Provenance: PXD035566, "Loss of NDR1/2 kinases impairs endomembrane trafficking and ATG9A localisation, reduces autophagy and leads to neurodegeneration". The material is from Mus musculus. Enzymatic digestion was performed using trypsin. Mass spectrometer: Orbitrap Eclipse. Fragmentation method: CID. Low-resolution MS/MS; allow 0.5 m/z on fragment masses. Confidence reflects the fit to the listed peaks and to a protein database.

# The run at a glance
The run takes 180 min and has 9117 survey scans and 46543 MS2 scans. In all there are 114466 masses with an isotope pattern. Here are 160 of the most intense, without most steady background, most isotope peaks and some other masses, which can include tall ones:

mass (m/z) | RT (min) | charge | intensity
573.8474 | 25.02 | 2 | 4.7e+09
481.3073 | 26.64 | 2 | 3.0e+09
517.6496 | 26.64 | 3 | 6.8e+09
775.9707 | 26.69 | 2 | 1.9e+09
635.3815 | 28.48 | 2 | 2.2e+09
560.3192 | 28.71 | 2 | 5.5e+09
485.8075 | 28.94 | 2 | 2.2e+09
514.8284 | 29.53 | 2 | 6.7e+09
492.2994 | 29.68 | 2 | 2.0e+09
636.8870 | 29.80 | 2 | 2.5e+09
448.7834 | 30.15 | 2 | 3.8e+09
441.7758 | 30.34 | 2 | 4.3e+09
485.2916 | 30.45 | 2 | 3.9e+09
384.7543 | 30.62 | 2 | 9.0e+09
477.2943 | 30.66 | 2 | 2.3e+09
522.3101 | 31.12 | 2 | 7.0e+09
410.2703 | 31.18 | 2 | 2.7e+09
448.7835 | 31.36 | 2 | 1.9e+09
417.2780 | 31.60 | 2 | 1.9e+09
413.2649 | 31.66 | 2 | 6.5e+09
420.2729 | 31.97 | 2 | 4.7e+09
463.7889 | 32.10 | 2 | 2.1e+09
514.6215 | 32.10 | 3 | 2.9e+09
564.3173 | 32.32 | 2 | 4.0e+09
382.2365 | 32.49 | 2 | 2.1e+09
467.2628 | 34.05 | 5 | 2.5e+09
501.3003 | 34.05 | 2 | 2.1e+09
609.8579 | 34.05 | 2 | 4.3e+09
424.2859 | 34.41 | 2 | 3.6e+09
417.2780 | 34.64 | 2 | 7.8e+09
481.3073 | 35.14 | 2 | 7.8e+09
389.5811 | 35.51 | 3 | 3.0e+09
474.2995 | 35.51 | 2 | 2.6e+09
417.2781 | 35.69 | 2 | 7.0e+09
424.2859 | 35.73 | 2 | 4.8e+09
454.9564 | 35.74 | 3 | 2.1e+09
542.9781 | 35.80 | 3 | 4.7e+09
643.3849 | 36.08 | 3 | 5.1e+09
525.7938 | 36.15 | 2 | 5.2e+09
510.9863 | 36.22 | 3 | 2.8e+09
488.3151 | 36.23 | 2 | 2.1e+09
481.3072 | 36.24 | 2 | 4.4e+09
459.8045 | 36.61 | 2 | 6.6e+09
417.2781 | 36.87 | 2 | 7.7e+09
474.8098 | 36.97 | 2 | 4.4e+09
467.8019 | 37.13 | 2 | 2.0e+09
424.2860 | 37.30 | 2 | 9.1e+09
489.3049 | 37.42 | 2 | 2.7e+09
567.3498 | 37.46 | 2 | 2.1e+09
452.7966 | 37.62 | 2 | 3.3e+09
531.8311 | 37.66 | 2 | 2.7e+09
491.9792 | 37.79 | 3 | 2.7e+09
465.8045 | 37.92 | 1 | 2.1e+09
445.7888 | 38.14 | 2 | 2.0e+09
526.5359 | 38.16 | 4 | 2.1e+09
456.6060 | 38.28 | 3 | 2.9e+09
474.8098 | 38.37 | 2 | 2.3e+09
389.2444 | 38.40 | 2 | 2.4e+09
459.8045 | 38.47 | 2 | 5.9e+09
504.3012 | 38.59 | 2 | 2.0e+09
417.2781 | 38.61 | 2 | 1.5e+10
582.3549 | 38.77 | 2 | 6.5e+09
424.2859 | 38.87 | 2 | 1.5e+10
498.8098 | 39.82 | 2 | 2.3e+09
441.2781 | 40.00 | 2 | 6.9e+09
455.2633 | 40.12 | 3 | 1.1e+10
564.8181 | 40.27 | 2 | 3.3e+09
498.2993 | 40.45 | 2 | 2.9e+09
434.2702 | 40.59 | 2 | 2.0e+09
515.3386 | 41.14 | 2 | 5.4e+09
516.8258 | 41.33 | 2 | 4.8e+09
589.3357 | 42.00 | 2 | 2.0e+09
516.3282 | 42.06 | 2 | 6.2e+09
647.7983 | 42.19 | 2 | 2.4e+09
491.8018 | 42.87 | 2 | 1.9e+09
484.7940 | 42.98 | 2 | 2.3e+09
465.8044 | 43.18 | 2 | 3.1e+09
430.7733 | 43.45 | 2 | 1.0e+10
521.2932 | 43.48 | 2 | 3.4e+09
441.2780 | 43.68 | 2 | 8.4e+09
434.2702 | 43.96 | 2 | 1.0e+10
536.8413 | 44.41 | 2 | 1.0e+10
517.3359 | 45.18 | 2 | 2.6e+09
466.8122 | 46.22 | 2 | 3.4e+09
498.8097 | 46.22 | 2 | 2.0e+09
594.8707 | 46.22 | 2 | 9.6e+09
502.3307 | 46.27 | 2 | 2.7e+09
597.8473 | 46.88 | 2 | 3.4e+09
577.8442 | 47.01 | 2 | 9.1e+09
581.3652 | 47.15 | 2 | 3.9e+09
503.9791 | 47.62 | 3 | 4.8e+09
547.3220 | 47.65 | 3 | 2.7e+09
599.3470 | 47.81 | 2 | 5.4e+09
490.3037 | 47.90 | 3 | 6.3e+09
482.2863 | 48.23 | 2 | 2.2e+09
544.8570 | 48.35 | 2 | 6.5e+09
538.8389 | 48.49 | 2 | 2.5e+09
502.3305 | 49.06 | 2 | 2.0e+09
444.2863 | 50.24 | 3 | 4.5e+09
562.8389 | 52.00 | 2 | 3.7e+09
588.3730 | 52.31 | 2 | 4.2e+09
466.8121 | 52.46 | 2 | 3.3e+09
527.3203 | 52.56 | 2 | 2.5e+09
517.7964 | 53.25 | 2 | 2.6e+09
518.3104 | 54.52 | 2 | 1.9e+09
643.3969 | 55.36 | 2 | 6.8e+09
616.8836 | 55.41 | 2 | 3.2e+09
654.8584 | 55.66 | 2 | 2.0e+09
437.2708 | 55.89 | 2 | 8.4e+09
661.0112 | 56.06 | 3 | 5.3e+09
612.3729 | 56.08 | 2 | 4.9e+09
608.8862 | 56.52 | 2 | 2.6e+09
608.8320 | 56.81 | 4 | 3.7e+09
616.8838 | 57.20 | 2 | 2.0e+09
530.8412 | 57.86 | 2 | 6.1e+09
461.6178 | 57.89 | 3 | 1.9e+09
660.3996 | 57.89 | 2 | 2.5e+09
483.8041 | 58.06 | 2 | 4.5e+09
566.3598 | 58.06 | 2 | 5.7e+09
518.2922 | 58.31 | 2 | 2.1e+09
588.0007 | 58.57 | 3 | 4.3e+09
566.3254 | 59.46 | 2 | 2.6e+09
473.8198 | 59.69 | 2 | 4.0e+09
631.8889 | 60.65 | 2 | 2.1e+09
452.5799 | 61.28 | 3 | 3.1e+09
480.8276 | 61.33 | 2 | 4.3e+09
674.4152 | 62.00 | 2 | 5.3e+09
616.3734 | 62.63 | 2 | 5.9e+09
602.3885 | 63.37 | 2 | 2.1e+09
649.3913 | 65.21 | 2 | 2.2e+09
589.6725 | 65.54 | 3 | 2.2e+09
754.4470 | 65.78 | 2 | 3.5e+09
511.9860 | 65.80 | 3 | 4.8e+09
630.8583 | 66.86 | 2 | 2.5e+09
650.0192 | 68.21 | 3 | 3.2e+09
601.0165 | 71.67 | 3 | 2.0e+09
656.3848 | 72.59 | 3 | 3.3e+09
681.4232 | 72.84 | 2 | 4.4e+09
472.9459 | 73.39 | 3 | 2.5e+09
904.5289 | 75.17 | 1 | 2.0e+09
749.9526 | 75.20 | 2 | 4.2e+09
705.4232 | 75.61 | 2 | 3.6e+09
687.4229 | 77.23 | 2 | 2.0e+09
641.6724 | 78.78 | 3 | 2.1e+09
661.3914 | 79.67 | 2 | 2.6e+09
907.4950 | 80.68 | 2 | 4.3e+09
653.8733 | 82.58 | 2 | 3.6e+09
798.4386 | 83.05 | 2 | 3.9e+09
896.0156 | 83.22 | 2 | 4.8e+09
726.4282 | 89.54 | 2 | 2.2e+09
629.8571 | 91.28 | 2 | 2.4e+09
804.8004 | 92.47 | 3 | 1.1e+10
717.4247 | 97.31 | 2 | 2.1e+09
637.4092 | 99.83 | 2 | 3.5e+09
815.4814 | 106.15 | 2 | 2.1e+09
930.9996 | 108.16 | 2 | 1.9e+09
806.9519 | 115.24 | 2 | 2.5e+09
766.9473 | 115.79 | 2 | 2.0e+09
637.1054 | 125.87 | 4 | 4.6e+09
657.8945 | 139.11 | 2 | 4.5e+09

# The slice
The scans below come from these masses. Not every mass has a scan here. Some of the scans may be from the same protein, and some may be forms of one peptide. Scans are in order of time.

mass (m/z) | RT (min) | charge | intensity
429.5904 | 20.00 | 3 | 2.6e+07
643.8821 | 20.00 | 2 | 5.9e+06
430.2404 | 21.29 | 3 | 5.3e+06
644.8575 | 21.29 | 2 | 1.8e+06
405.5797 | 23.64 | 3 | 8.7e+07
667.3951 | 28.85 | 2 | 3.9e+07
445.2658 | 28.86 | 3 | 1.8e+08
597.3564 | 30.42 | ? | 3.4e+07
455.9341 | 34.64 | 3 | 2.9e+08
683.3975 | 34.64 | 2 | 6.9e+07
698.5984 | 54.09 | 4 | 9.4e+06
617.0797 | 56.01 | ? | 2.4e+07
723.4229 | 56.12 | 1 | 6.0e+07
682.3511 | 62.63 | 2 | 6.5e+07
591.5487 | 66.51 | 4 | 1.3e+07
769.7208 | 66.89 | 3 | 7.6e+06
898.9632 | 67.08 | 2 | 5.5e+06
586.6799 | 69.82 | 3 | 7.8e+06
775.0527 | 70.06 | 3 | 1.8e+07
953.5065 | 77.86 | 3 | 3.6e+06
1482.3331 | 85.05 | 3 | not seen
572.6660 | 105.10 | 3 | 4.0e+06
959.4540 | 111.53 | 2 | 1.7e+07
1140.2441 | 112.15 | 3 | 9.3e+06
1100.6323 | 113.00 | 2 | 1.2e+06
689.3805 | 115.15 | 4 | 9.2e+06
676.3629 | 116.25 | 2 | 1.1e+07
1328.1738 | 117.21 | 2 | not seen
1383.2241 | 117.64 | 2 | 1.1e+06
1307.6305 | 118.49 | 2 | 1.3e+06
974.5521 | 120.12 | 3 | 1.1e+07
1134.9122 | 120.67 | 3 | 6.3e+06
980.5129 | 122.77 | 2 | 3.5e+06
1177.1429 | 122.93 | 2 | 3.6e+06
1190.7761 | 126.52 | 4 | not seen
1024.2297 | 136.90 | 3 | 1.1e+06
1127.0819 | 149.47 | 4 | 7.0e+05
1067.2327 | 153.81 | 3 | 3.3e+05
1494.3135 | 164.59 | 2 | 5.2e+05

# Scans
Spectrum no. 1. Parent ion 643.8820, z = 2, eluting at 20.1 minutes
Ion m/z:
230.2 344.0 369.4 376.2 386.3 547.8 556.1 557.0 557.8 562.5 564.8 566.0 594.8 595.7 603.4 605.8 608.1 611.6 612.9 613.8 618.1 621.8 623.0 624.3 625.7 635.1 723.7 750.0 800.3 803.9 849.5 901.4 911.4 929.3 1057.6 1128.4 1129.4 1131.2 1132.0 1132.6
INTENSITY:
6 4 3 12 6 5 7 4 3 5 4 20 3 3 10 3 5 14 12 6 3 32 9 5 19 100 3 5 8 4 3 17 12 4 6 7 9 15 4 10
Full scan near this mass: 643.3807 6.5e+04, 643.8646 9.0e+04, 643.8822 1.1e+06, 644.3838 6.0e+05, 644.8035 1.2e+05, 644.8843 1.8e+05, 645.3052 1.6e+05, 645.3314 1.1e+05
Fragment matches:
376.2	y1 +K(+229.16)
562.5	y3 +GE
800.3	y5 +HT
901.4	y6 +T
386.3	b1 +(+229.16)-R
624.3	b3 +TH
911.4	b6 +TGE
635.1	precursor-H2O++
Assignment: (+229.16)-RTHTGEK(+229.16), probability 0.98

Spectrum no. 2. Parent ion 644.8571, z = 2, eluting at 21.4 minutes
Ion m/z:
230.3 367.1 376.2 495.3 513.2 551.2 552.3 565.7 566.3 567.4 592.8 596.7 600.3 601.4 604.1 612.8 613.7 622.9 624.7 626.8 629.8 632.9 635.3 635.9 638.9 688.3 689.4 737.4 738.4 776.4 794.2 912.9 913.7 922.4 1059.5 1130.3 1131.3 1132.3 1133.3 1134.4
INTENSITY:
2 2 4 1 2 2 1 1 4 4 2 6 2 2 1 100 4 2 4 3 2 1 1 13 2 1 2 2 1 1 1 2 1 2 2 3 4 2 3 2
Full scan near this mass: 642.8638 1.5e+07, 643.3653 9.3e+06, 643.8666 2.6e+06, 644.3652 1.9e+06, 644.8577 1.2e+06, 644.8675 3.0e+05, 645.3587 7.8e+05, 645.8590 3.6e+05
Fragment matches:
376.2	y1 +K(+229.16)
367.1	b1 +(+229.16)-H
566.3	b3 +QA
635.9	precursor-H2O++
Assignment: (+229.16)-HQAAM(+15.99)EK(+229.16), probability 0.90

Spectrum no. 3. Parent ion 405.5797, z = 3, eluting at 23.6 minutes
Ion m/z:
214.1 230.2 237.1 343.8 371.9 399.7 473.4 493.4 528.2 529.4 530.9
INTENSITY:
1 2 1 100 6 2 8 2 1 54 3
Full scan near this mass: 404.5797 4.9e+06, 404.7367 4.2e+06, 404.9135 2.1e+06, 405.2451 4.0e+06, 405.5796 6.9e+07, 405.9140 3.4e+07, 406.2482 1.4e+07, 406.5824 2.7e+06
Fragment matches: none
Assignment: unassigned

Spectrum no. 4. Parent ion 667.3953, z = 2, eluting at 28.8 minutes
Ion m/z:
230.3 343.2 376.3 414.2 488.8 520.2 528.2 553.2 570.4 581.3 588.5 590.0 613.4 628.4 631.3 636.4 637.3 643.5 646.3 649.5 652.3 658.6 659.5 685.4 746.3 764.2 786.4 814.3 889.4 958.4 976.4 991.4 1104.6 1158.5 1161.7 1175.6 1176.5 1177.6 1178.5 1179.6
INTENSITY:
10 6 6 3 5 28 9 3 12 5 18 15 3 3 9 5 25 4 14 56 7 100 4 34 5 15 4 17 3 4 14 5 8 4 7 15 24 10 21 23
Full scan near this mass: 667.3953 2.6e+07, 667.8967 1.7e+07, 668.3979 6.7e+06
Fragment matches:
376.3	y1 +K(+229.16)
520.2	y3 +GS
649.5	y4 +E
764.2	y5 +D
991.4	y7 +AR
343.2	b1 +(+229.16)-I
414.2	b2 +A
570.4	b3 +R
685.4	b4 +D
814.3	b5 +E
958.4	b7 +GS
631.3	y4-H2O
746.3	y5-H2O
786.4	a5
658.6	precursor-H2O++
Assignment: (+229.16)-IARDEGSK(+229.16), probability 0.99

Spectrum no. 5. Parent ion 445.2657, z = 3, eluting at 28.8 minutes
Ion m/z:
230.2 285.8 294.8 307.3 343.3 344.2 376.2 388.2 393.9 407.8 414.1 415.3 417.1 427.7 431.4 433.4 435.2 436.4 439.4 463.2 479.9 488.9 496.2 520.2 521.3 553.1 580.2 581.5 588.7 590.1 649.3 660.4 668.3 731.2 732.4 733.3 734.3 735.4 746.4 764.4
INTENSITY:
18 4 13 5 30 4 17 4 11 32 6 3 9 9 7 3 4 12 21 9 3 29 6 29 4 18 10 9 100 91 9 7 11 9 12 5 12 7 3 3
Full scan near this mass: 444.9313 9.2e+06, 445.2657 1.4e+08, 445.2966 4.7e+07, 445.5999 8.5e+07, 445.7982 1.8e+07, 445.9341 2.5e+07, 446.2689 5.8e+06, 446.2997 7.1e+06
The same neutral mass as scan 4, at another charge and at about the same time. Recurring here: scan 4's b2, y1, y3, y4 and y5.
Fragment matches:
376.2	y1 +K(+229.16)
463.2	y2 +S
520.2	y3 +G
649.3	y4 +E
764.4	y5 +D
496.2	y7++ +AR
414.1	b2 +(+229.16)-IA
285.8	b3++ +R
407.8	b5++ +DE
436.4	b6++ +G
479.9	b7++ +S
668.3	b4-NH3
343.3	b4++ or b1
427.7	b6-NH3++ or b6-H2O++
439.4	precursor-H2O+++
521.3	y3 isotope
Assignment: (+229.16)-IARDEGSK(+229.16), probability 0.99

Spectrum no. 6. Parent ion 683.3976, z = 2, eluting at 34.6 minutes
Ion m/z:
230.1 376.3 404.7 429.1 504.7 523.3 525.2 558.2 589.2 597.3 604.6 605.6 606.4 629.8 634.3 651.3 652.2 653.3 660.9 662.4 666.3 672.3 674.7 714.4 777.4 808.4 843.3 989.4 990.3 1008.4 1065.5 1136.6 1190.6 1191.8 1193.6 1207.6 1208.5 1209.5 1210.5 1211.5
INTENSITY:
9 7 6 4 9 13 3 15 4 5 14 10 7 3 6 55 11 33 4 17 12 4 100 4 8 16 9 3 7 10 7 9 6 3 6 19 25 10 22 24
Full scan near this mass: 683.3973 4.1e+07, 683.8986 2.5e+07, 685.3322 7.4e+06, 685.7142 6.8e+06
Fragment matches:
376.3	y1 +K(+229.16)
523.3	y2 +F
808.4	y4 +RE
404.7	y4++
1008.4	y6 +AE
504.7	y6++
1065.5	y7 +G
429.1	b3 +(+229.16)-AGA
558.2	b4 +E
714.4	b5 +R
843.3	b6 +E
634.3	y3-H2O
674.7	precursor-H2O++
Assignment: (+229.16)-AGAEREFK(+229.16), probability 0.99

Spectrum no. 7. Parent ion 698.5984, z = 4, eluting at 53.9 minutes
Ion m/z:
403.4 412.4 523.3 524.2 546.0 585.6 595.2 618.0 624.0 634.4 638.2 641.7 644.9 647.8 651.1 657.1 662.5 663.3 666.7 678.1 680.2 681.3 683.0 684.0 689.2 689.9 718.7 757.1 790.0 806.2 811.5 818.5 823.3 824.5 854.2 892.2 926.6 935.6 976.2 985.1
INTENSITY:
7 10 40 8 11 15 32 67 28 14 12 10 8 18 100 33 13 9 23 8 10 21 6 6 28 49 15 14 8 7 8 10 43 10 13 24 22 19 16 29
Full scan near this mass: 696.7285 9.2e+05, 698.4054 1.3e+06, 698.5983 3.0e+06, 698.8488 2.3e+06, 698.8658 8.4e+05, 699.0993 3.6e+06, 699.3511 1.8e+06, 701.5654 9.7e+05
Fragment matches:
523.3	y4
638.2	y5 +D
823.3	y7 +QG
412.4	y7++
689.2	y12++
683.0	y18+++
790.0	b12++
818.5	b13++ +G
892.2	b14++ +F
595.2	b14+++
935.6	b15++ +S
985.1	b16++ +V
657.1	b16+++
811.5	b20+++
678.1	y6-NH3
806.2	y7-NH3
926.6	b15-H2O++
976.2	b16-H2O++
546.0	b13+++ or b3
524.2	y4 isotope
824.5	y7 isotope
Assignment: (+229.16)-STQTVAVHHPQYGFSVQGDYQGR, probability 0.99

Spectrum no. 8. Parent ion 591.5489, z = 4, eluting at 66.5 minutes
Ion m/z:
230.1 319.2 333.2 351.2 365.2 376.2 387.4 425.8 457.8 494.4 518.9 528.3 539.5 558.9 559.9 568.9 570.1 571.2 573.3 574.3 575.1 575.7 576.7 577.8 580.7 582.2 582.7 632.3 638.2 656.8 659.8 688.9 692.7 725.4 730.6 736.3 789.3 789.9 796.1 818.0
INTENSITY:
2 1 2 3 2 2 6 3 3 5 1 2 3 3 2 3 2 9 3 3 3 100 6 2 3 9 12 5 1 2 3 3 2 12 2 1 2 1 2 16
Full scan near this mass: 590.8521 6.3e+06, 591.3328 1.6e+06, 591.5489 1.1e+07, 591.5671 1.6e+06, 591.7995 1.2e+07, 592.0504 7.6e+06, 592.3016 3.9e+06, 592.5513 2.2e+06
Fragment matches:
494.4	y8++
558.9	y9++ +E
632.3	y10++ +F
725.4	y11++ +W
818.0	y13++ +GQ
457.8	b6++
688.9	b9++ +WFE
796.1	b11++ +VD
574.3	b3-H2O
Assignment: (+229.16)-M(+15.99)QSHGQWFEVDRTEVIR, probability 0.99

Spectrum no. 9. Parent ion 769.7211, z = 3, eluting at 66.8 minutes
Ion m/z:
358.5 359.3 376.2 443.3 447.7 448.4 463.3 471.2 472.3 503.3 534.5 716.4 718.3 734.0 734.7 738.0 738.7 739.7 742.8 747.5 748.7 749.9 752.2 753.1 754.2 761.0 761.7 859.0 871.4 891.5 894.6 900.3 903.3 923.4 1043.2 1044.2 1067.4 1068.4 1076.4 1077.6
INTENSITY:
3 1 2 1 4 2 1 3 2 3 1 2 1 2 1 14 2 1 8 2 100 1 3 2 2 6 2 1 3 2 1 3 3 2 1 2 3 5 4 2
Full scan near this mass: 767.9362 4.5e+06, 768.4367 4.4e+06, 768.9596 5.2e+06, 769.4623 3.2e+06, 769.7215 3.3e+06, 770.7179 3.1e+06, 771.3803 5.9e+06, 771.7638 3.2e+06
Fragment matches:
447.7	y4++
903.3	y12++
503.3	b3 +(+229.16)-GTD
Assignment: (+229.16)-GTDIM(+15.99)YTGTLDC(+57.02)W(+15.99)RK(+229.16), probability 0.35

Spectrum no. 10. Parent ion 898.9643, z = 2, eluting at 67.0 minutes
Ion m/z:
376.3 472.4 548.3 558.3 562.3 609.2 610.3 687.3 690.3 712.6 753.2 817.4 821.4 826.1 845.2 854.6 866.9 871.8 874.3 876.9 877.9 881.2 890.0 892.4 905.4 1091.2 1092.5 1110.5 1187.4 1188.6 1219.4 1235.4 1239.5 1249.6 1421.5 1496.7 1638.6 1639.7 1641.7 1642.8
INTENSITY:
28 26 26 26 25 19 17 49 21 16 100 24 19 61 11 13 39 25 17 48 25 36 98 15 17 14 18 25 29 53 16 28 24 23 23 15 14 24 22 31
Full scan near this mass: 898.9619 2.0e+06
Fragment matches:
376.3	y1 +K(+229.16)
562.3	y2 +W
690.3	y4 +GA
892.4	y6 +TT
1110.5	y7 +W(+31.99)
1239.5	y8 +E
1496.7	y10 +QE
558.3	b3 +(+229.16)-AQE
687.3	b4 +E
905.4	b5 +W(+31.99)
1235.4	b9
1421.5	b10 +W
1092.5	y7-H2O
890.0	precursor-H2O++
Assignment: (+229.16)-AQEEW(+31.99)TTGAWK(+229.16), probability 0.90

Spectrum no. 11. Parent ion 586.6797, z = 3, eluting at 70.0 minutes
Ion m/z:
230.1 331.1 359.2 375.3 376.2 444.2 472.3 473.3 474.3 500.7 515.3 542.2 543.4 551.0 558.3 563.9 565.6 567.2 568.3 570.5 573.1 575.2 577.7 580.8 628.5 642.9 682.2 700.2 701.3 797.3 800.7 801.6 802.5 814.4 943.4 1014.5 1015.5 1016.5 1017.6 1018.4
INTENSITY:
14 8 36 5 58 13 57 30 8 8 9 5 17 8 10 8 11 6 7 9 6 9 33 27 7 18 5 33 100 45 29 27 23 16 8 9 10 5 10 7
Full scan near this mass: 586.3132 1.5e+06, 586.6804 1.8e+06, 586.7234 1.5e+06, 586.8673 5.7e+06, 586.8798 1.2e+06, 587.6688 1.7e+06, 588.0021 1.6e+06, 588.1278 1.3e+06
Fragment matches:
375.3	y3 +SLR
565.6	y9++
700.2	y11++ +LR
359.2	b1 +(+229.16)-E
472.3	b2 +L
628.5	b3 +R
642.9	b8++
331.1	a1
444.2	y7++ or a2
500.7	y8++ or b6++
580.8	precursor-H2O+++
Assignment: (+229.16)-ELRELEQRVSLR at M+1, probability 0.99

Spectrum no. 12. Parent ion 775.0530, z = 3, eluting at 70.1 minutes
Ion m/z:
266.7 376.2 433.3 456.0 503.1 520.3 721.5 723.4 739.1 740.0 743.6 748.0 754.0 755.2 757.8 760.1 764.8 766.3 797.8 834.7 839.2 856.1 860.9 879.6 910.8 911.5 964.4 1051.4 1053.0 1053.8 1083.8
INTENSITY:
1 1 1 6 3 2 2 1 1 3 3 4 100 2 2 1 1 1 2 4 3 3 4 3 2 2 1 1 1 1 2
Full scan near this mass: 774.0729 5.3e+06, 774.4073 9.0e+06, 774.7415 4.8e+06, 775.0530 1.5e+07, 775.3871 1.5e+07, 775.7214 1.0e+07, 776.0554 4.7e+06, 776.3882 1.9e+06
Fragment matches:
456.0	y4++
503.1	b3 +(+229.16)-GTD
Assignment: (+229.16)-GTDIM(+15.99)YTGTLDC(+57.02)W(+31.99)RK(+229.16), probability 0.30

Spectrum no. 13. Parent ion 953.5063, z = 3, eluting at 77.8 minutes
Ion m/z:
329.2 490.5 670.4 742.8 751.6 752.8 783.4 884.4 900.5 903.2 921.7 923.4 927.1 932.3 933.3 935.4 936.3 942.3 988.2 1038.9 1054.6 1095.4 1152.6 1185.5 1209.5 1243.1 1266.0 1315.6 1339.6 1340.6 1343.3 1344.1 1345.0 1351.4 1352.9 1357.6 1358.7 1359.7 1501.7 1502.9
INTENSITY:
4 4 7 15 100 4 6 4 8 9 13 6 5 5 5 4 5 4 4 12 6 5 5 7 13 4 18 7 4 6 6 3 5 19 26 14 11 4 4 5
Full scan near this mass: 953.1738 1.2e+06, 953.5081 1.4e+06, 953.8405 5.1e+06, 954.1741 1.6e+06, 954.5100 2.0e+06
Fragment matches:
923.4	y6
1501.7	y11
751.6	y11++
903.2	y14++ +SSE
1038.9	y17++ +TAV
1095.4	y18++ +I
1209.5	y20++ +NN
1266.0	y21++ +I
329.2	b1 +(+229.16)-V
783.4	b5
884.4	b6 +T
1054.6	b8 +AV
1357.6	b11 +SSE
1185.5	b20++
1339.6	b11-H2O
1340.6	b11-NH3
742.8	y11-NH3++ or y11-H2O++
1358.7	b11 isotope
Assignment: (+229.16)-VINNITAVSSEPPVREGC(+57.02)SENK(+229.16), probability 0.90

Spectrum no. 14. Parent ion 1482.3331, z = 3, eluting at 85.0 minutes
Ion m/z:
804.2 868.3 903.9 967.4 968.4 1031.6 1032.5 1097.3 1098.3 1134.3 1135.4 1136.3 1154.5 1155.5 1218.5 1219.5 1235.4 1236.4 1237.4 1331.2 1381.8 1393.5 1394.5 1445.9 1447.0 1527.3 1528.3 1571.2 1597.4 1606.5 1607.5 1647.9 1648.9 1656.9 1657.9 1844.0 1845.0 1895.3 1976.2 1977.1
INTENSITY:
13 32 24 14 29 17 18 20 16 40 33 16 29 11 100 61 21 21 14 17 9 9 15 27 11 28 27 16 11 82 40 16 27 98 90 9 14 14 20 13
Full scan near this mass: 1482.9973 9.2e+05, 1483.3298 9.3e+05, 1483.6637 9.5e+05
Fragment matches:
1134.3	y9
1235.4	y10 +T
1393.5	y12 +SA
804.2	b13++
868.3	b15++ +GA
903.9	b16++ +A
967.4	b17++ +Q
1031.6	b19++ +GA
1097.3	b20++ +M
1154.5	b21++ +N
1218.5	b22++ +Q
1135.4	y9 isotope
Assignment: (+229.16)-NPHVQQAAQNAAM(+15.99)GAAQGAMNQPQTQYSATPNYTYSNEM(+15.99), probability 0.90

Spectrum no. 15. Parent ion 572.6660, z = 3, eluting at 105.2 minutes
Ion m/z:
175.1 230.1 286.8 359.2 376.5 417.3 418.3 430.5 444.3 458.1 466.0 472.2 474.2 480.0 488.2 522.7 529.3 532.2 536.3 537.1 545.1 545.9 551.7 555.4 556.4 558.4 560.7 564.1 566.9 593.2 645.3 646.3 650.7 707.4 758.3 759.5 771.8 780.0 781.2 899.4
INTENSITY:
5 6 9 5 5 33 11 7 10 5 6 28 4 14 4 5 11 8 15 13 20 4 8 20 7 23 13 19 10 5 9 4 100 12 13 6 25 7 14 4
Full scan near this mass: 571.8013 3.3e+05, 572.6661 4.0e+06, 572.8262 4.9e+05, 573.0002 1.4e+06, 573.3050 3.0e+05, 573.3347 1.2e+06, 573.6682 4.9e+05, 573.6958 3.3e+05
Fragment matches:
175.1	y1 +R
417.3	y3 +LE
532.2	y4 +D
645.3	y5 +I
758.3	y6 +L
286.8	b3++ +(+229.16)-ARD
430.5	b6++ +VTS
480.0	b7++ +V
536.3	b8++ +L
650.7	b10++ +ID
707.4	b11++ +L
771.8	b12++ +E
566.9	precursor-H2O+++
418.3	y3 isotope
646.3	y5 isotope
759.5	y6 isotope
Assignment: (+229.16)-ARDVTSVLIDLER, probability 0.99

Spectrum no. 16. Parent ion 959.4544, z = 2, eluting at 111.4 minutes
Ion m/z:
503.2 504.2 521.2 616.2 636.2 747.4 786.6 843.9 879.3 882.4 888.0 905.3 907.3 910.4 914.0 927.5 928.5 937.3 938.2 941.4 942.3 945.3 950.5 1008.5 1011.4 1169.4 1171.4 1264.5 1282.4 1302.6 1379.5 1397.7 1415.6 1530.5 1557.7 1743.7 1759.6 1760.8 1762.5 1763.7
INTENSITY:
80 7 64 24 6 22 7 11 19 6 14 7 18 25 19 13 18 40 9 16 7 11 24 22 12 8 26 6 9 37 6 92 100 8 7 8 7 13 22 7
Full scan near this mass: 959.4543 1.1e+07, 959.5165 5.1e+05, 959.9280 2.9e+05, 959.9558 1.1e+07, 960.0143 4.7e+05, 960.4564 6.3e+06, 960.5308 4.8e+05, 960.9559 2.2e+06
Fragment matches:
521.2	y3 +C(+57.02)WR
636.2	y4 +D
907.3	y7 +GTL
1008.5	y8 +T
1171.4	y9 +Y
1302.6	y10 +M
1415.6	y11 +I
1530.5	y12 +D
503.2	b3 +(+229.16)-GTD
616.2	b4 +I
747.4	b5 +M
910.4	b6 +Y
1011.4	b7 +T
1169.4	b9 +GT
1282.4	b10 +L
1397.7	b11 +D
1557.7	b12 +C(+57.02)
1743.7	b13 +W
1264.5	b10-H2O
1379.5	b11-H2O
882.4	a6
950.5	precursor-H2O++
Assignment: (+229.16)-GTDIMYTGTLDC(+57.02)WR, probability 0.99

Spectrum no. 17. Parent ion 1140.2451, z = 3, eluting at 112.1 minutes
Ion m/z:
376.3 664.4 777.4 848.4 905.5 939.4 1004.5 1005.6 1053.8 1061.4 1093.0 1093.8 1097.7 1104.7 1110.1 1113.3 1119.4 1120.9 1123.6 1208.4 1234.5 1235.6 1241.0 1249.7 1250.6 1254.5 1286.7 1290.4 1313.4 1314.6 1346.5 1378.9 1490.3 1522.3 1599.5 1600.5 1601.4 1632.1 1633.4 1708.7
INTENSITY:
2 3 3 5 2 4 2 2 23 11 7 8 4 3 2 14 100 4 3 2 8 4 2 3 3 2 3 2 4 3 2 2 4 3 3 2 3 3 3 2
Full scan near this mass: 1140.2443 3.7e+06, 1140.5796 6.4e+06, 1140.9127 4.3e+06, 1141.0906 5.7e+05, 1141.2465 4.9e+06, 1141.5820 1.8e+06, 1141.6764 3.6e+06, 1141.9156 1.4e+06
Fragment matches:
376.3	y1 +K(+229.16)
939.4	y6
1599.5	y12
1093.0	y18++
1208.4	y20++ +DD
664.4	b4
777.4	b5 +I
848.4	b6 +A
905.5	b7 +G
1004.5	b8 +V
1119.4	b9 +D
1234.5	b10 +D
1053.8	b19++
1235.6	b10 isotope
1600.5	y12 isotope
Assignment: (+229.16)-FASEIAGVDDLGTTGRGNDM(+15.99)QVGTYIEK(+229.16), probability 0.90

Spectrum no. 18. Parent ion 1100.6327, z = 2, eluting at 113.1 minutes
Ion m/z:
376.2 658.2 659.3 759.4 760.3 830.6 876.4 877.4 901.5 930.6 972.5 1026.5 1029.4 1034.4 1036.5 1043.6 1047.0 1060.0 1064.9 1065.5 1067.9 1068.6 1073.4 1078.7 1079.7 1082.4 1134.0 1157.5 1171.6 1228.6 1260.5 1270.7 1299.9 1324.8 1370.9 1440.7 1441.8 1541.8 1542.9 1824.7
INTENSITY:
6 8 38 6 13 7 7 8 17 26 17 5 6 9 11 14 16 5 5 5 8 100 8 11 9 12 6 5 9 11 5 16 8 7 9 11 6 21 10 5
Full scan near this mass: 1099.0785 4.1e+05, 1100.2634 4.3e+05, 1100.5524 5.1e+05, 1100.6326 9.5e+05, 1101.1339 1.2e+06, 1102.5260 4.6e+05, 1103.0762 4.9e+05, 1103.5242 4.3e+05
Fragment matches:
376.2	y1 +K(+229.16)
659.3	y4 +PGE
760.3	y5 +T
930.6	y7 +GL
1029.4	y8 +V
1157.5	y9 +Q
1228.6	y10 +A
1299.9	y11 +A
1370.9	y12 +A
1542.9	y14 +TA
658.2	b4
759.4	b5 +T
830.6	b6 +A
901.5	b7 +A
972.5	b8 +A
1043.6	b9 +A
1171.6	b10 +Q
1270.7	b11 +V
1440.7	b13 +GL
1541.8	b14 +T
1026.5	b9-NH3
Assignment: (+229.16)-ELSVTAAAAQVGLTPGEK(+229.16), probability 0.99

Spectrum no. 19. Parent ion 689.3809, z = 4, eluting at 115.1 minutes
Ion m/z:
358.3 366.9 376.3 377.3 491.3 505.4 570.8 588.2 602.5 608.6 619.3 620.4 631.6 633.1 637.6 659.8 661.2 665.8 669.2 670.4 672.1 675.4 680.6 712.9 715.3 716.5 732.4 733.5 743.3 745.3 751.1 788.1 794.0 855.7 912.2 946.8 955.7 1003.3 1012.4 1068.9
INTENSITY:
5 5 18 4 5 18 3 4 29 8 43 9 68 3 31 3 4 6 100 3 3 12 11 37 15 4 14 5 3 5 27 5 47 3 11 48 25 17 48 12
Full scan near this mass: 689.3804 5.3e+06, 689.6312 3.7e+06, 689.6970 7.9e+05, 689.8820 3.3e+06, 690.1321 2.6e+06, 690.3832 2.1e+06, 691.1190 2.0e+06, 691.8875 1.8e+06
Fragment matches:
376.3	y1 +K(+229.16)
505.4	y2 +E
619.3	y3 +N
732.4	y4 +I
366.9	y4++
631.6	y9++
855.7	b13++
912.2	b14++ +L
955.7	b15++ +S
637.6	b15+++
1012.4	b16++ +I
675.4	b16+++
1068.9	b17++ +I
712.9	b17+++
751.1	b18+++ +N
794.0	b19+++ +E
358.3	y1-H2O
1003.3	b16-H2O++
715.3	y4-NH3 or y17-H2O+++
377.3	y1 isotope
620.4	y3 isotope
733.5	y4 isotope
Assignment: (+229.16)-NLHEDLSGRLEESLSIINEK(+229.16), probability 0.90

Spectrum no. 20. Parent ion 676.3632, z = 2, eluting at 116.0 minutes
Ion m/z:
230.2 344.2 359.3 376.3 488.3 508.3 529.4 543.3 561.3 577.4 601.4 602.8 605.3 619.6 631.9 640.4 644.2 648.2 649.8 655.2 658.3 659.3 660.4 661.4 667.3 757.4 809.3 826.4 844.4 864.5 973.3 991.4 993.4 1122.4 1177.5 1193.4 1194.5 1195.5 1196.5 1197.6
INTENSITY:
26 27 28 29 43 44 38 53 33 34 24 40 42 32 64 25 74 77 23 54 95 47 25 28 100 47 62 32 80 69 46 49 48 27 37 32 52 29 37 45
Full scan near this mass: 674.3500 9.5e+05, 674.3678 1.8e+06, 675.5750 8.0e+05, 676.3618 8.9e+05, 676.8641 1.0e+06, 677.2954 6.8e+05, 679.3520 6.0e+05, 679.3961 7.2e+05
Fragment matches:
508.3	y3 +FWR
864.5	y7
993.4	y8 +Q(+0.98)
359.3	b1 +(+229.16)-E
488.3	b2 +Q(+0.98)
644.2	b4 +GV
757.4	b5 +L
844.4	b6 +S
991.4	b7 +F
1177.5	b8 +W
344.2	y2-NH3
667.3	precursor-H2O++
Assignment: (+229.16)-EQ(+0.98)GVLSFWR, probability 0.99

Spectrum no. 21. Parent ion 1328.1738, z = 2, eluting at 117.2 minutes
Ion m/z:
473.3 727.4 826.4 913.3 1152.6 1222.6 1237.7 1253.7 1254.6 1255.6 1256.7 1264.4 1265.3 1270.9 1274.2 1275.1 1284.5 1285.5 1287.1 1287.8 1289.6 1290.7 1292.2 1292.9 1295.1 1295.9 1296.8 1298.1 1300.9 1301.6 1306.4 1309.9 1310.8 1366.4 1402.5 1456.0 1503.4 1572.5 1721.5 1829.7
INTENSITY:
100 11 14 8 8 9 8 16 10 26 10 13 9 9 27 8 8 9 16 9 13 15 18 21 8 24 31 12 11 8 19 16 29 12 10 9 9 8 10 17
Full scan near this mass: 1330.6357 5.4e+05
Fragment matches:
473.3	y2 +PK(+229.16)
1152.6	y8
1253.7	y9 +T
1366.4	y10 +I
1829.7	y14
727.4	b5
826.4	b6 +V
913.3	b7 +S
1289.6	b10 +TC(+57.02)D
1402.5	b11 +I
1503.4	b12 +T
1254.6	y9 isotope
Assignment: (+229.16)-TPAEVVSTC(+57.02)DITFAC(+57.02)VSDPK(+229.16), probability 0.90

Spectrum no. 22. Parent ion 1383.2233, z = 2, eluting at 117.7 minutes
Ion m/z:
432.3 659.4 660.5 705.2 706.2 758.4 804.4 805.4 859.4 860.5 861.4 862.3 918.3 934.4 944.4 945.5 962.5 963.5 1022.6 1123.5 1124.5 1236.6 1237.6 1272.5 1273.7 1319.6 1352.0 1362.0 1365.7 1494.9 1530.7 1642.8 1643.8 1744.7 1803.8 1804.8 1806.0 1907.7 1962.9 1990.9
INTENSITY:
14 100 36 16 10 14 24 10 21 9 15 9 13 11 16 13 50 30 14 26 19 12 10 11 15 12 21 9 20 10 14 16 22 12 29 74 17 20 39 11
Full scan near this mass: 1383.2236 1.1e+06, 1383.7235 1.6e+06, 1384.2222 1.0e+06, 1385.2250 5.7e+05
Fragment matches:
659.4	y4
758.4	y5 +V
859.4	y6 +T
1022.6	y7 +Y
1123.5	y8 +T
1236.6	y9 +I
1365.7	y10 +E
432.3	b2 +(+229.16)-SD
705.2	b4 +WS
804.4	b5 +V
861.4	b6 +G
962.5	b7 +T
1272.5	b11
1642.8	b14 +QEI
944.4	b7-H2O
1990.9	b17-NH3
934.4	a7
660.5	y4 isotope
805.4	b5 isotope
860.5	y6 isotope
862.3	b6 isotope
963.5	b7 isotope
1124.5	y8 isotope
1237.6	y9 isotope
Assignment: (+229.16)-SDWSVGTPGGVQEITYTVPADK(+229.16), probability 0.99

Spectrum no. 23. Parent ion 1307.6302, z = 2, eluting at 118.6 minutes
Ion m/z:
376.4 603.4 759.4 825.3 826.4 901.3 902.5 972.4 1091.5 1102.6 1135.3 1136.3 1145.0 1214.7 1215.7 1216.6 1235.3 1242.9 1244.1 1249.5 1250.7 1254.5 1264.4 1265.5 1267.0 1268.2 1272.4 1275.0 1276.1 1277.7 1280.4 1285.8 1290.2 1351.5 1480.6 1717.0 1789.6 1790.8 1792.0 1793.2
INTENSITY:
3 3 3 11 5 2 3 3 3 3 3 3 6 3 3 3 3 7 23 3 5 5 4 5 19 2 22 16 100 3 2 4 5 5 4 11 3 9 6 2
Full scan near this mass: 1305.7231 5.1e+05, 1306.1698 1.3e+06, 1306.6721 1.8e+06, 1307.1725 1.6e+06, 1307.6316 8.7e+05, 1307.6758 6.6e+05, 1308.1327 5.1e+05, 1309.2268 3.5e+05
Fragment matches:
376.4	y1 +K(+229.16)
603.4	y3 +NI
1091.5	y7
1249.5	y9 +SA
1789.6	y13
825.3	b5
972.4	b6 +F
1135.3	b7 +Y
1264.4	b8 +E
826.4	b5 isotope
Assignment: (+229.16)-EYGMDFYETSAC(+57.02)TNLNIK(+229.16), probability 0.90

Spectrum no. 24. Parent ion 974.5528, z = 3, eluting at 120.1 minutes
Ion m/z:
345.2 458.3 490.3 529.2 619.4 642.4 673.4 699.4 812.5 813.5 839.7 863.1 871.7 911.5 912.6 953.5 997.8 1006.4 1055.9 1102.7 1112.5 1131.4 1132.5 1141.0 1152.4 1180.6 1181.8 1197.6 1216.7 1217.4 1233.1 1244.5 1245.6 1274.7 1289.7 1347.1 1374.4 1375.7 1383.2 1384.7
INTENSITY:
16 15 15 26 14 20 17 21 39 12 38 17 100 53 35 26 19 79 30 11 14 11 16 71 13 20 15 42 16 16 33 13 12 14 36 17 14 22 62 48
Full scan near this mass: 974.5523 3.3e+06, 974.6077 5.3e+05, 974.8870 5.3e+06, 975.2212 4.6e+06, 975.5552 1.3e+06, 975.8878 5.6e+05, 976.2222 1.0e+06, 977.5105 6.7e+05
Fragment matches:
490.3	y2 +NK(+229.16)
619.4	y3 +E
1131.4	y8
1244.5	y9 +I
871.7	y13++
1006.4	y16++ +PGD
1055.9	y17++ +V
1112.5	y18++ +L
1141.0	y19++ +G
1197.6	y20++ +L
1233.1	y21++ +A
345.2	b1 +(+229.16)-D
458.3	b2 +L
529.2	b3 +A
642.4	b4 +L
699.4	b5 +G
812.5	b6 +L
911.5	b7 +V
1180.6	b10 +PGD
839.7	b14++
953.5	b16++ +IN
1102.7	b19++ +GQN
1152.4	b20++ +V
1216.7	b21++ +E
813.5	b6 isotope
912.6	b7 isotope
1245.6	y9 isotope
Assignment: (+229.16)-DLALGLVPGDRLVEINGQNVENK(+229.16), probability 0.99

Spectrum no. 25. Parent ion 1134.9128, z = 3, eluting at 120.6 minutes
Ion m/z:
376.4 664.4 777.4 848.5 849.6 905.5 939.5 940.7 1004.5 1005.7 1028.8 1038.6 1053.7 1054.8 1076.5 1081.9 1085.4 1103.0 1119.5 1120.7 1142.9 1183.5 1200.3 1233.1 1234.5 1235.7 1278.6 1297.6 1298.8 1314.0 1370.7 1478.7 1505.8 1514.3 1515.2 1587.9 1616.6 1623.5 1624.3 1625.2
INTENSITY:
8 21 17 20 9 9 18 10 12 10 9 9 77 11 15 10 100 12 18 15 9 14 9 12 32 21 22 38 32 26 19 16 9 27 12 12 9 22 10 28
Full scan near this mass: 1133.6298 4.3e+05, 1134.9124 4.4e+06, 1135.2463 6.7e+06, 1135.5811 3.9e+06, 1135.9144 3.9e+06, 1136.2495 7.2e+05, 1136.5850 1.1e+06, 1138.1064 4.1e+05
Compared with scan 17, this peptide measures about 16.00 Da lighter. Shared peaks include scan 17's b5, b6, b7, b8, b10, b19++, y1 and y6. Shifted by that mass, divided by the ion's charge: scan 17's y18++ to 1085.4, y20++ to 1200.3.
Fragment matches:
376.4	y1 +K(+229.16)
939.5	y6
1038.6	y7 +V
1297.6	y9 +MQ
1028.8	y17++
1085.4	y18++ +L
1142.9	y19++ +D
1200.3	y20++ +D
1278.6	y22++ +GV
1314.0	y23++ +A
1370.7	y24++ +I
1478.7	y26++ +SE
664.4	b4
777.4	b5 +I
848.5	b6 +A
905.5	b7 +G
1004.5	b8 +V
1234.5	b10 +DD
1505.8	b13 +LGT
1053.7	b19++
1183.5	b21++ +MQ
1233.1	b22++ +V
1076.5	y18-NH3++ or y18-H2O++
1119.5	b9 or b20++
849.6	b6 isotope
940.7	y6 isotope
1235.7	b10 isotope
Assignment: (+229.16)-FASEIAGVDDLGTTGRGNDMQVGTYIEK(+229.16), probability 0.99

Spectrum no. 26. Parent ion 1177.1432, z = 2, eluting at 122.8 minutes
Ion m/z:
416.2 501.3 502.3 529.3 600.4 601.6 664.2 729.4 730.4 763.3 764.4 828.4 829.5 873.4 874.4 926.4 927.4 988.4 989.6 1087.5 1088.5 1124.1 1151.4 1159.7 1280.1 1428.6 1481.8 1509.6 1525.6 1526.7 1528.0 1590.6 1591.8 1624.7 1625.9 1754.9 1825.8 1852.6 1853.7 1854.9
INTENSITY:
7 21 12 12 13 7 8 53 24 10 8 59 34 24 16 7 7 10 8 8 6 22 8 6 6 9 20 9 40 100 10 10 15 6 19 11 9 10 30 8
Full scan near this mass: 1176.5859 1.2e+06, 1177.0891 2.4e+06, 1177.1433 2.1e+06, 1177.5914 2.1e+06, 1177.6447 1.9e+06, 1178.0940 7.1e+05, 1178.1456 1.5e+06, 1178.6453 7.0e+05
Fragment matches:
873.4	y5
988.4	y6 +D
1087.5	y7 +V
1428.6	y10 +NQV
1525.6	y11 +P
763.3	y11++
1624.7	y12 +V
529.3	b3 +(+229.16)-SVL
600.4	b4 +A
729.4	b5 +E
828.4	b6 +V
1625.9	b13-H2O
501.3	a3
730.4	b5 isotope
829.5	b6 isotope
874.4	y5 isotope
1088.5	y7 isotope
Assignment: (+229.16)-SVLAEVPNQVVDYYNGK(+229.16), probability 0.99

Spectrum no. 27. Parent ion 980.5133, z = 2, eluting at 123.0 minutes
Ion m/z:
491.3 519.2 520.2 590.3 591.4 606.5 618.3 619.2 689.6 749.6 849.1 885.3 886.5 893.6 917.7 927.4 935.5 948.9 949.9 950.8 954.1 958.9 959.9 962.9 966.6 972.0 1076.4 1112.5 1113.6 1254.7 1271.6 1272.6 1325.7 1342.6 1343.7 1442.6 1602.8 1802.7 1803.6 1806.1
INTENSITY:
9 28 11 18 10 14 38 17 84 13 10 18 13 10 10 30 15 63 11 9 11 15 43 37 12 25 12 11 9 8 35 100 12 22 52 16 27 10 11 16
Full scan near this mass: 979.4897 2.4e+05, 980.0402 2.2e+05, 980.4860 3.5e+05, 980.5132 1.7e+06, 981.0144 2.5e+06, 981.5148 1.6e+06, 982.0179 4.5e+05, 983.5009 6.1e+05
Fragment matches:
749.6	y6
1271.6	y11
1342.6	y12 +A
519.2	b2 +(+229.16)-EC(+57.02)
618.3	b3 +V
689.6	b4 +A
885.3	b6 +PV
1112.5	b8 +LN
1254.7	y11-NH3
1325.7	y12-NH3
491.3	a2
590.3	a3
520.2	b2 isotope
619.2	b3 isotope
886.5	b6 isotope
1113.6	b8 isotope
Assignment: (+229.16)-EC(+57.02)VAPVLNVLTEC(+57.02)AR, probability 0.99

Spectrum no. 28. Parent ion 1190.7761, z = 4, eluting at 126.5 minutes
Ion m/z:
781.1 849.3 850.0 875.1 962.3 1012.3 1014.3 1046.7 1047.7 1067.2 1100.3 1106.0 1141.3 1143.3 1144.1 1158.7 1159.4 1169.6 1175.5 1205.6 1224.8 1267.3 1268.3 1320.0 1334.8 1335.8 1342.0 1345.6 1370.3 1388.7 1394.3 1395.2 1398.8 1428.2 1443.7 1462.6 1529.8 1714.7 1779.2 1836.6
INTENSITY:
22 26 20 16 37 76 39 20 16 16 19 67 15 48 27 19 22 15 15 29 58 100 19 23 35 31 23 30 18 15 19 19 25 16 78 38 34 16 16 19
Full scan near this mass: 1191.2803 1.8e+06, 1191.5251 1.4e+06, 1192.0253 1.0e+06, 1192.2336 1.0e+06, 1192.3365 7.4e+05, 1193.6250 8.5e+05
Fragment matches:
875.1	y7
962.3	y8 +S
1205.6	y10 +DQ
781.1	b12++
1012.3	b16++
1334.8	b21++
1398.8	b22++ +Q
1714.7	b28++
1143.3	b28+++
1267.3	b31+++ +QDQ
1394.3	b34+++ +SM(+15.99)M(+15.99)
1529.8	b38+++
1175.5	y20-H2O++
Assignment: (+229.16)-AREGVMEFLLANHPLDC(+57.02)PIC(+57.02)DQGGEC(+57.02)DLQDQSM(+15.99)M(+15.99)FGSDR, probability 0.85

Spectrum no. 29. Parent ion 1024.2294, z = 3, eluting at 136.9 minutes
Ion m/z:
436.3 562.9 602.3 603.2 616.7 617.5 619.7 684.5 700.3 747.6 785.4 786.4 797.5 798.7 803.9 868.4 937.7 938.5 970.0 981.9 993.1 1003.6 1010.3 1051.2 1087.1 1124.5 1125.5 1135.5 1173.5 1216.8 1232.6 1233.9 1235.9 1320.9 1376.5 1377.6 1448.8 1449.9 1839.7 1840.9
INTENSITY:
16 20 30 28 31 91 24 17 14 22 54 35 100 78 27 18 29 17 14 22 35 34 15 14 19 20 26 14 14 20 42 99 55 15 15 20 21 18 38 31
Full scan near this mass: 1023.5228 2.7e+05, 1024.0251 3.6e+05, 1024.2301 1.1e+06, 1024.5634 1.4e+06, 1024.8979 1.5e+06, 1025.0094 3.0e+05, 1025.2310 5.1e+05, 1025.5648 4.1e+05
Fragment matches:
700.3	y6
797.5	y7 +P
868.4	y8 +A
1135.5	y11 +PGL
1232.6	y12 +P
616.7	y12++
1376.5	y14 +GS
785.4	b5
1124.5	b8 +PLE
1448.8	b27++
562.9	b8++ or y18-H2O+++
786.4	b5 isotope
Assignment: (+229.16)-ALELEPLELEGSLAGSPPGLAPPPPPHR, probability 0.90

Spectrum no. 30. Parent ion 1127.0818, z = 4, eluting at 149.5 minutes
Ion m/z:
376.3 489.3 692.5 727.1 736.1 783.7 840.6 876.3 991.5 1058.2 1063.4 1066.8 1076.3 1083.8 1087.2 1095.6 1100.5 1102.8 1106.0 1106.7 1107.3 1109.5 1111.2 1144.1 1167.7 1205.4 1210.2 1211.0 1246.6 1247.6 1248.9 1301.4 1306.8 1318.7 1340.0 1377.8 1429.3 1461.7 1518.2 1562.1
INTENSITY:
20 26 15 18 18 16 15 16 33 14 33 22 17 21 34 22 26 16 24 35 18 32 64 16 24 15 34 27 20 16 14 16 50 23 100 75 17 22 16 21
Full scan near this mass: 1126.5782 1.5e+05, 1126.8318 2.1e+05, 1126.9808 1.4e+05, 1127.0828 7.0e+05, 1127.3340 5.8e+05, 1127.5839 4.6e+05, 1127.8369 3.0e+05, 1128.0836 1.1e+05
Fragment matches:
376.3	y1 +K(+229.16)
489.3	y2 +L
876.3	y5 +C(+57.02)QV
1205.4	y8 +EAE
1340.0	y21++
1461.7	y23++ +NE
1518.2	y24++ +I
1087.2	y26+++ +HS
840.6	b6
1246.6	b9 +QYD
692.5	b10++ +H
736.1	b11++ +S
991.5	b24+++
1058.2	b26+++ +EA
1306.8	b32+++
1106.7	y17-H2O++
1247.6	b9 isotope
Assignment: (+229.16)-LAILAEQYDHSINEM(+15.99)LSTQALRLDEAQEAEC(+57.02)QVLK(+229.16) at M+1, probability 0.80

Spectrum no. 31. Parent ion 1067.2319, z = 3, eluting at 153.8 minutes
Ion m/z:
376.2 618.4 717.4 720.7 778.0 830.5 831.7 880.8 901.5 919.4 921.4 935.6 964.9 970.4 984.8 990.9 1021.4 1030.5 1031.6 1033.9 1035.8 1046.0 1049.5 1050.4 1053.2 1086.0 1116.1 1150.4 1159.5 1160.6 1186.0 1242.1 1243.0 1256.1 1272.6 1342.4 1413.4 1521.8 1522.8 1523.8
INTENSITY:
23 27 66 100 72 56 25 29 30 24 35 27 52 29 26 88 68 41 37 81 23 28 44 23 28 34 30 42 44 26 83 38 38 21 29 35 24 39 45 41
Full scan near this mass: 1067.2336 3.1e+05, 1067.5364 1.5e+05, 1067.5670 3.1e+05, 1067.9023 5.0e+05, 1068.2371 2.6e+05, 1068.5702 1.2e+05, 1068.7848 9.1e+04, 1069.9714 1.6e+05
Fragment matches:
376.2	y1 +K(+229.16)
935.6	y6
778.0	y11++
921.4	y14++ +GND
964.9	y15++ +S
1021.4	y16++ +L
1086.0	y17++ +E
1150.4	y18++ +E
1186.0	y19++ +A
1342.4	y22++ +TVI
618.4	b4
830.5	b6 +VI
901.5	b7 +A
1030.5	b8 +E
1272.6	b10 +EL
880.8	b15++
717.4	y4 or b5
1159.5	b9 or b20-H2O++
1242.1	b21++ or y20++
Assignment: (+229.16)-SSITVIAEELSGNDDYVELAFNARK(+229.16), probability 0.99

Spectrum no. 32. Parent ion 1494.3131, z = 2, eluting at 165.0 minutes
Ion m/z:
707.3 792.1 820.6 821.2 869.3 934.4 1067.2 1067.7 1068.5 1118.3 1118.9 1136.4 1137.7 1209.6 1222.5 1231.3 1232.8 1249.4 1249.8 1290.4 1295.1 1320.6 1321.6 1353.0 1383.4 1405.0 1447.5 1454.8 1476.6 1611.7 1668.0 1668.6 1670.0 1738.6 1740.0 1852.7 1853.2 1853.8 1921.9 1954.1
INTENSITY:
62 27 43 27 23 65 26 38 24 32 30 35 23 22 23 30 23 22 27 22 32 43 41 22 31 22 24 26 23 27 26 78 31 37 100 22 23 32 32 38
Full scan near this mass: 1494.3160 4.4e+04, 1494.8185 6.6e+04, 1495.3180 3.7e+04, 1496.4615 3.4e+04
Fragment matches:
869.3	y8
1067.7	y10 +VV
1668.0	y16
1738.6	y17 +A
707.3	b4
820.6	b5 +L
934.4	b6 +N
1136.4	b8 +TT
1249.8	b9 +I
1320.6	b10 +A
1476.6	b12 +GV
1232.8	b9-NH3
1321.6	b10 isotope
Assignment: (+229.16)-SNYLLNTTIAGVEEADVVLLVGTNPR, probability 0.90

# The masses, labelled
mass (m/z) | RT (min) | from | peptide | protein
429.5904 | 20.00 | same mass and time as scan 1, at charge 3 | (+229.16)-RTHTGEK(+229.16) | Sall4 (or a close relative)
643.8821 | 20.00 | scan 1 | (+229.16)-RTHTGEK(+229.16) | Sall4 (or a close relative)
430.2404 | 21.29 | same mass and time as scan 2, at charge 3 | (+229.16)-HQAAM(+15.99)EK(+229.16) | Taok1
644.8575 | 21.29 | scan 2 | (+229.16)-HQAAM(+15.99)EK(+229.16) | Taok1
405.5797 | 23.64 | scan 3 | not assigned | -
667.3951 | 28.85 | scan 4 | (+229.16)-IARDEGSK(+229.16) | Slc25a5
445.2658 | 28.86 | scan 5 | (+229.16)-IARDEGSK(+229.16) | Slc25a5
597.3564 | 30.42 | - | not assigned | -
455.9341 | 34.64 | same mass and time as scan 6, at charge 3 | (+229.16)-AGAEREFK(+229.16) | Slc25a5
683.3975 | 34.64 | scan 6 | (+229.16)-AGAEREFK(+229.16) | Slc25a5
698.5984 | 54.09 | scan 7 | (+229.16)-STQTVAVHHPQYGFSVQGDYQGR | Nectin3
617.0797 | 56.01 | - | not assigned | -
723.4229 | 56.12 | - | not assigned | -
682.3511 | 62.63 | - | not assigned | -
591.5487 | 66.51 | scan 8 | (+229.16)-M(+15.99)QSHGQWFEVDRTEVIR | Cpne4
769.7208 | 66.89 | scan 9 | (+229.16)-GTDIM(+15.99)YTGTLDC(+57.02)W(+15.99)RK(+229.16) (only a guess) | Slc25a5, if the peptide is right
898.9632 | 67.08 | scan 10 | (+229.16)-AQEEW(+31.99)TTGAWK(+229.16) | Scamp5
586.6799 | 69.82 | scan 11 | (+229.16)-ELRELEQRVSLR at M+1 | Taok1
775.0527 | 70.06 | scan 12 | (+229.16)-GTDIM(+15.99)YTGTLDC(+57.02)W(+31.99)RK(+229.16) (only a guess) | Slc25a5, if the peptide is right
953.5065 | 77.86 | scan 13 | (+229.16)-VINNITAVSSEPPVREGC(+57.02)SENK(+229.16) | Gprin3
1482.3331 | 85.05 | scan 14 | (+229.16)-NPHVQQAAQNAAM(+15.99)GAAQGAMNQPQTQYSATPNYTYSNEM(+15.99) | Scamp5
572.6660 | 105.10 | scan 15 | (+229.16)-ARDVTSVLIDLER | Adar
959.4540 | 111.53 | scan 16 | (+229.16)-GTDIMYTGTLDC(+57.02)WR | Slc25a5
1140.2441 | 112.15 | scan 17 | (+229.16)-FASEIAGVDDLGTTGRGNDM(+15.99)QVGTYIEK(+229.16) | Ndufs1
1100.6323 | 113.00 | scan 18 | (+229.16)-ELSVTAAAAQVGLTPGEK(+229.16) | Gprin3
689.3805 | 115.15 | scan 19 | (+229.16)-NLHEDLSGRLEESLSIINEK(+229.16) | Ppp1r21
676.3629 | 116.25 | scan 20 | (+229.16)-EQ(+0.98)GVLSFWR | Slc25a5
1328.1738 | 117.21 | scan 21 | (+229.16)-TPAEVVSTC(+57.02)DITFAC(+57.02)VSDPK(+229.16) | Glyr1
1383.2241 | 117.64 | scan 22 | (+229.16)-SDWSVGTPGGVQEITYTVPADK(+229.16) | Fubp3
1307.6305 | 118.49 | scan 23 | (+229.16)-EYGMDFYETSAC(+57.02)TNLNIK(+229.16) | Rab15
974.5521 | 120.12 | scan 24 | (+229.16)-DLALGLVPGDRLVEINGQNVENK(+229.16) | Myo18a
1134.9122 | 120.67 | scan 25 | (+229.16)-FASEIAGVDDLGTTGRGNDMQVGTYIEK(+229.16) | Ndufs1
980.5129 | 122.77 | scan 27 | (+229.16)-EC(+57.02)VAPVLNVLTEC(+57.02)AR | Ric8a
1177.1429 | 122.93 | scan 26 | (+229.16)-SVLAEVPNQVVDYYNGK(+229.16) | Cpne4
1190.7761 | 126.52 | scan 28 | (+229.16)-AREGVMEFLLANHPLDC(+57.02)PIC(+57.02)DQGGEC(+57.02)DLQDQSM(+15.99)M(+15.99)FGSDR | Ndufs1
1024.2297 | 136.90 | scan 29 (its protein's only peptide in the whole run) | (+229.16)-ALELEPLELEGSLAGSPPGLAPPPPPHR | Prr7 (rests on one peptide)
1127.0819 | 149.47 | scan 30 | (+229.16)-LAILAEQYDHSINEM(+15.99)LSTQALRLDEAQEAEC(+57.02)QVLK(+229.16) at M+1 (uncertain) | Taok1, if the peptide is right
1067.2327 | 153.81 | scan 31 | (+229.16)-SSITVIAEELSGNDDYVELAFNARK(+229.16) | Cpne4
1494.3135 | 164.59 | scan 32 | (+229.16)-SNYLLNTTIAGVEEADVVLLVGTNPR | Ndufs1

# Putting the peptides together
- Scans 2 and 11: 2 peptides of Serine/threonine-protein kinase TAO1 (Taok1, Q5F2E8). These scans cover residues 518-524 and 830-841 of its 1001 residues. Scan 30 may belong here too.
- Scans 4, 5, 6, 16 and 20: 4 peptides of ADP/ATP translocase 2 (Slc25a5, P51881). These scans cover residues 64-72, 148-155, 246-259 and 261-268 of its 298 residues. Scans 9 and 12 may belong here too.
- Scans 8, 26 and 31: 3 peptides of Copine-4 (Cpne4, Q8BLR2). These scans cover residues 52-68, 141-165 and 522-538 of its 557 residues.
- Scans 10 and 14: 2 peptides of Secretory carrier-associated membrane protein 5 (Scamp5, Q9JKD3). These scans cover residues 186-235 of its 235 residues.
- Scans 13 and 18: 2 peptides of G protein-regulated inducer of neurite outgrowth 3 (Gprin3, Q8BWS5). These scans cover residues 218-239 and 633-650 of its 763 residues.
- Scans 17, 25, 28 and 32: 3 peptides of NADH-ubiquinone oxidoreductase 75 kDa subunit, mitochondrial (Ndufs1, Q91VD9). These scans cover residues 112-150, 185-212 and 383-408 of its 727 residues.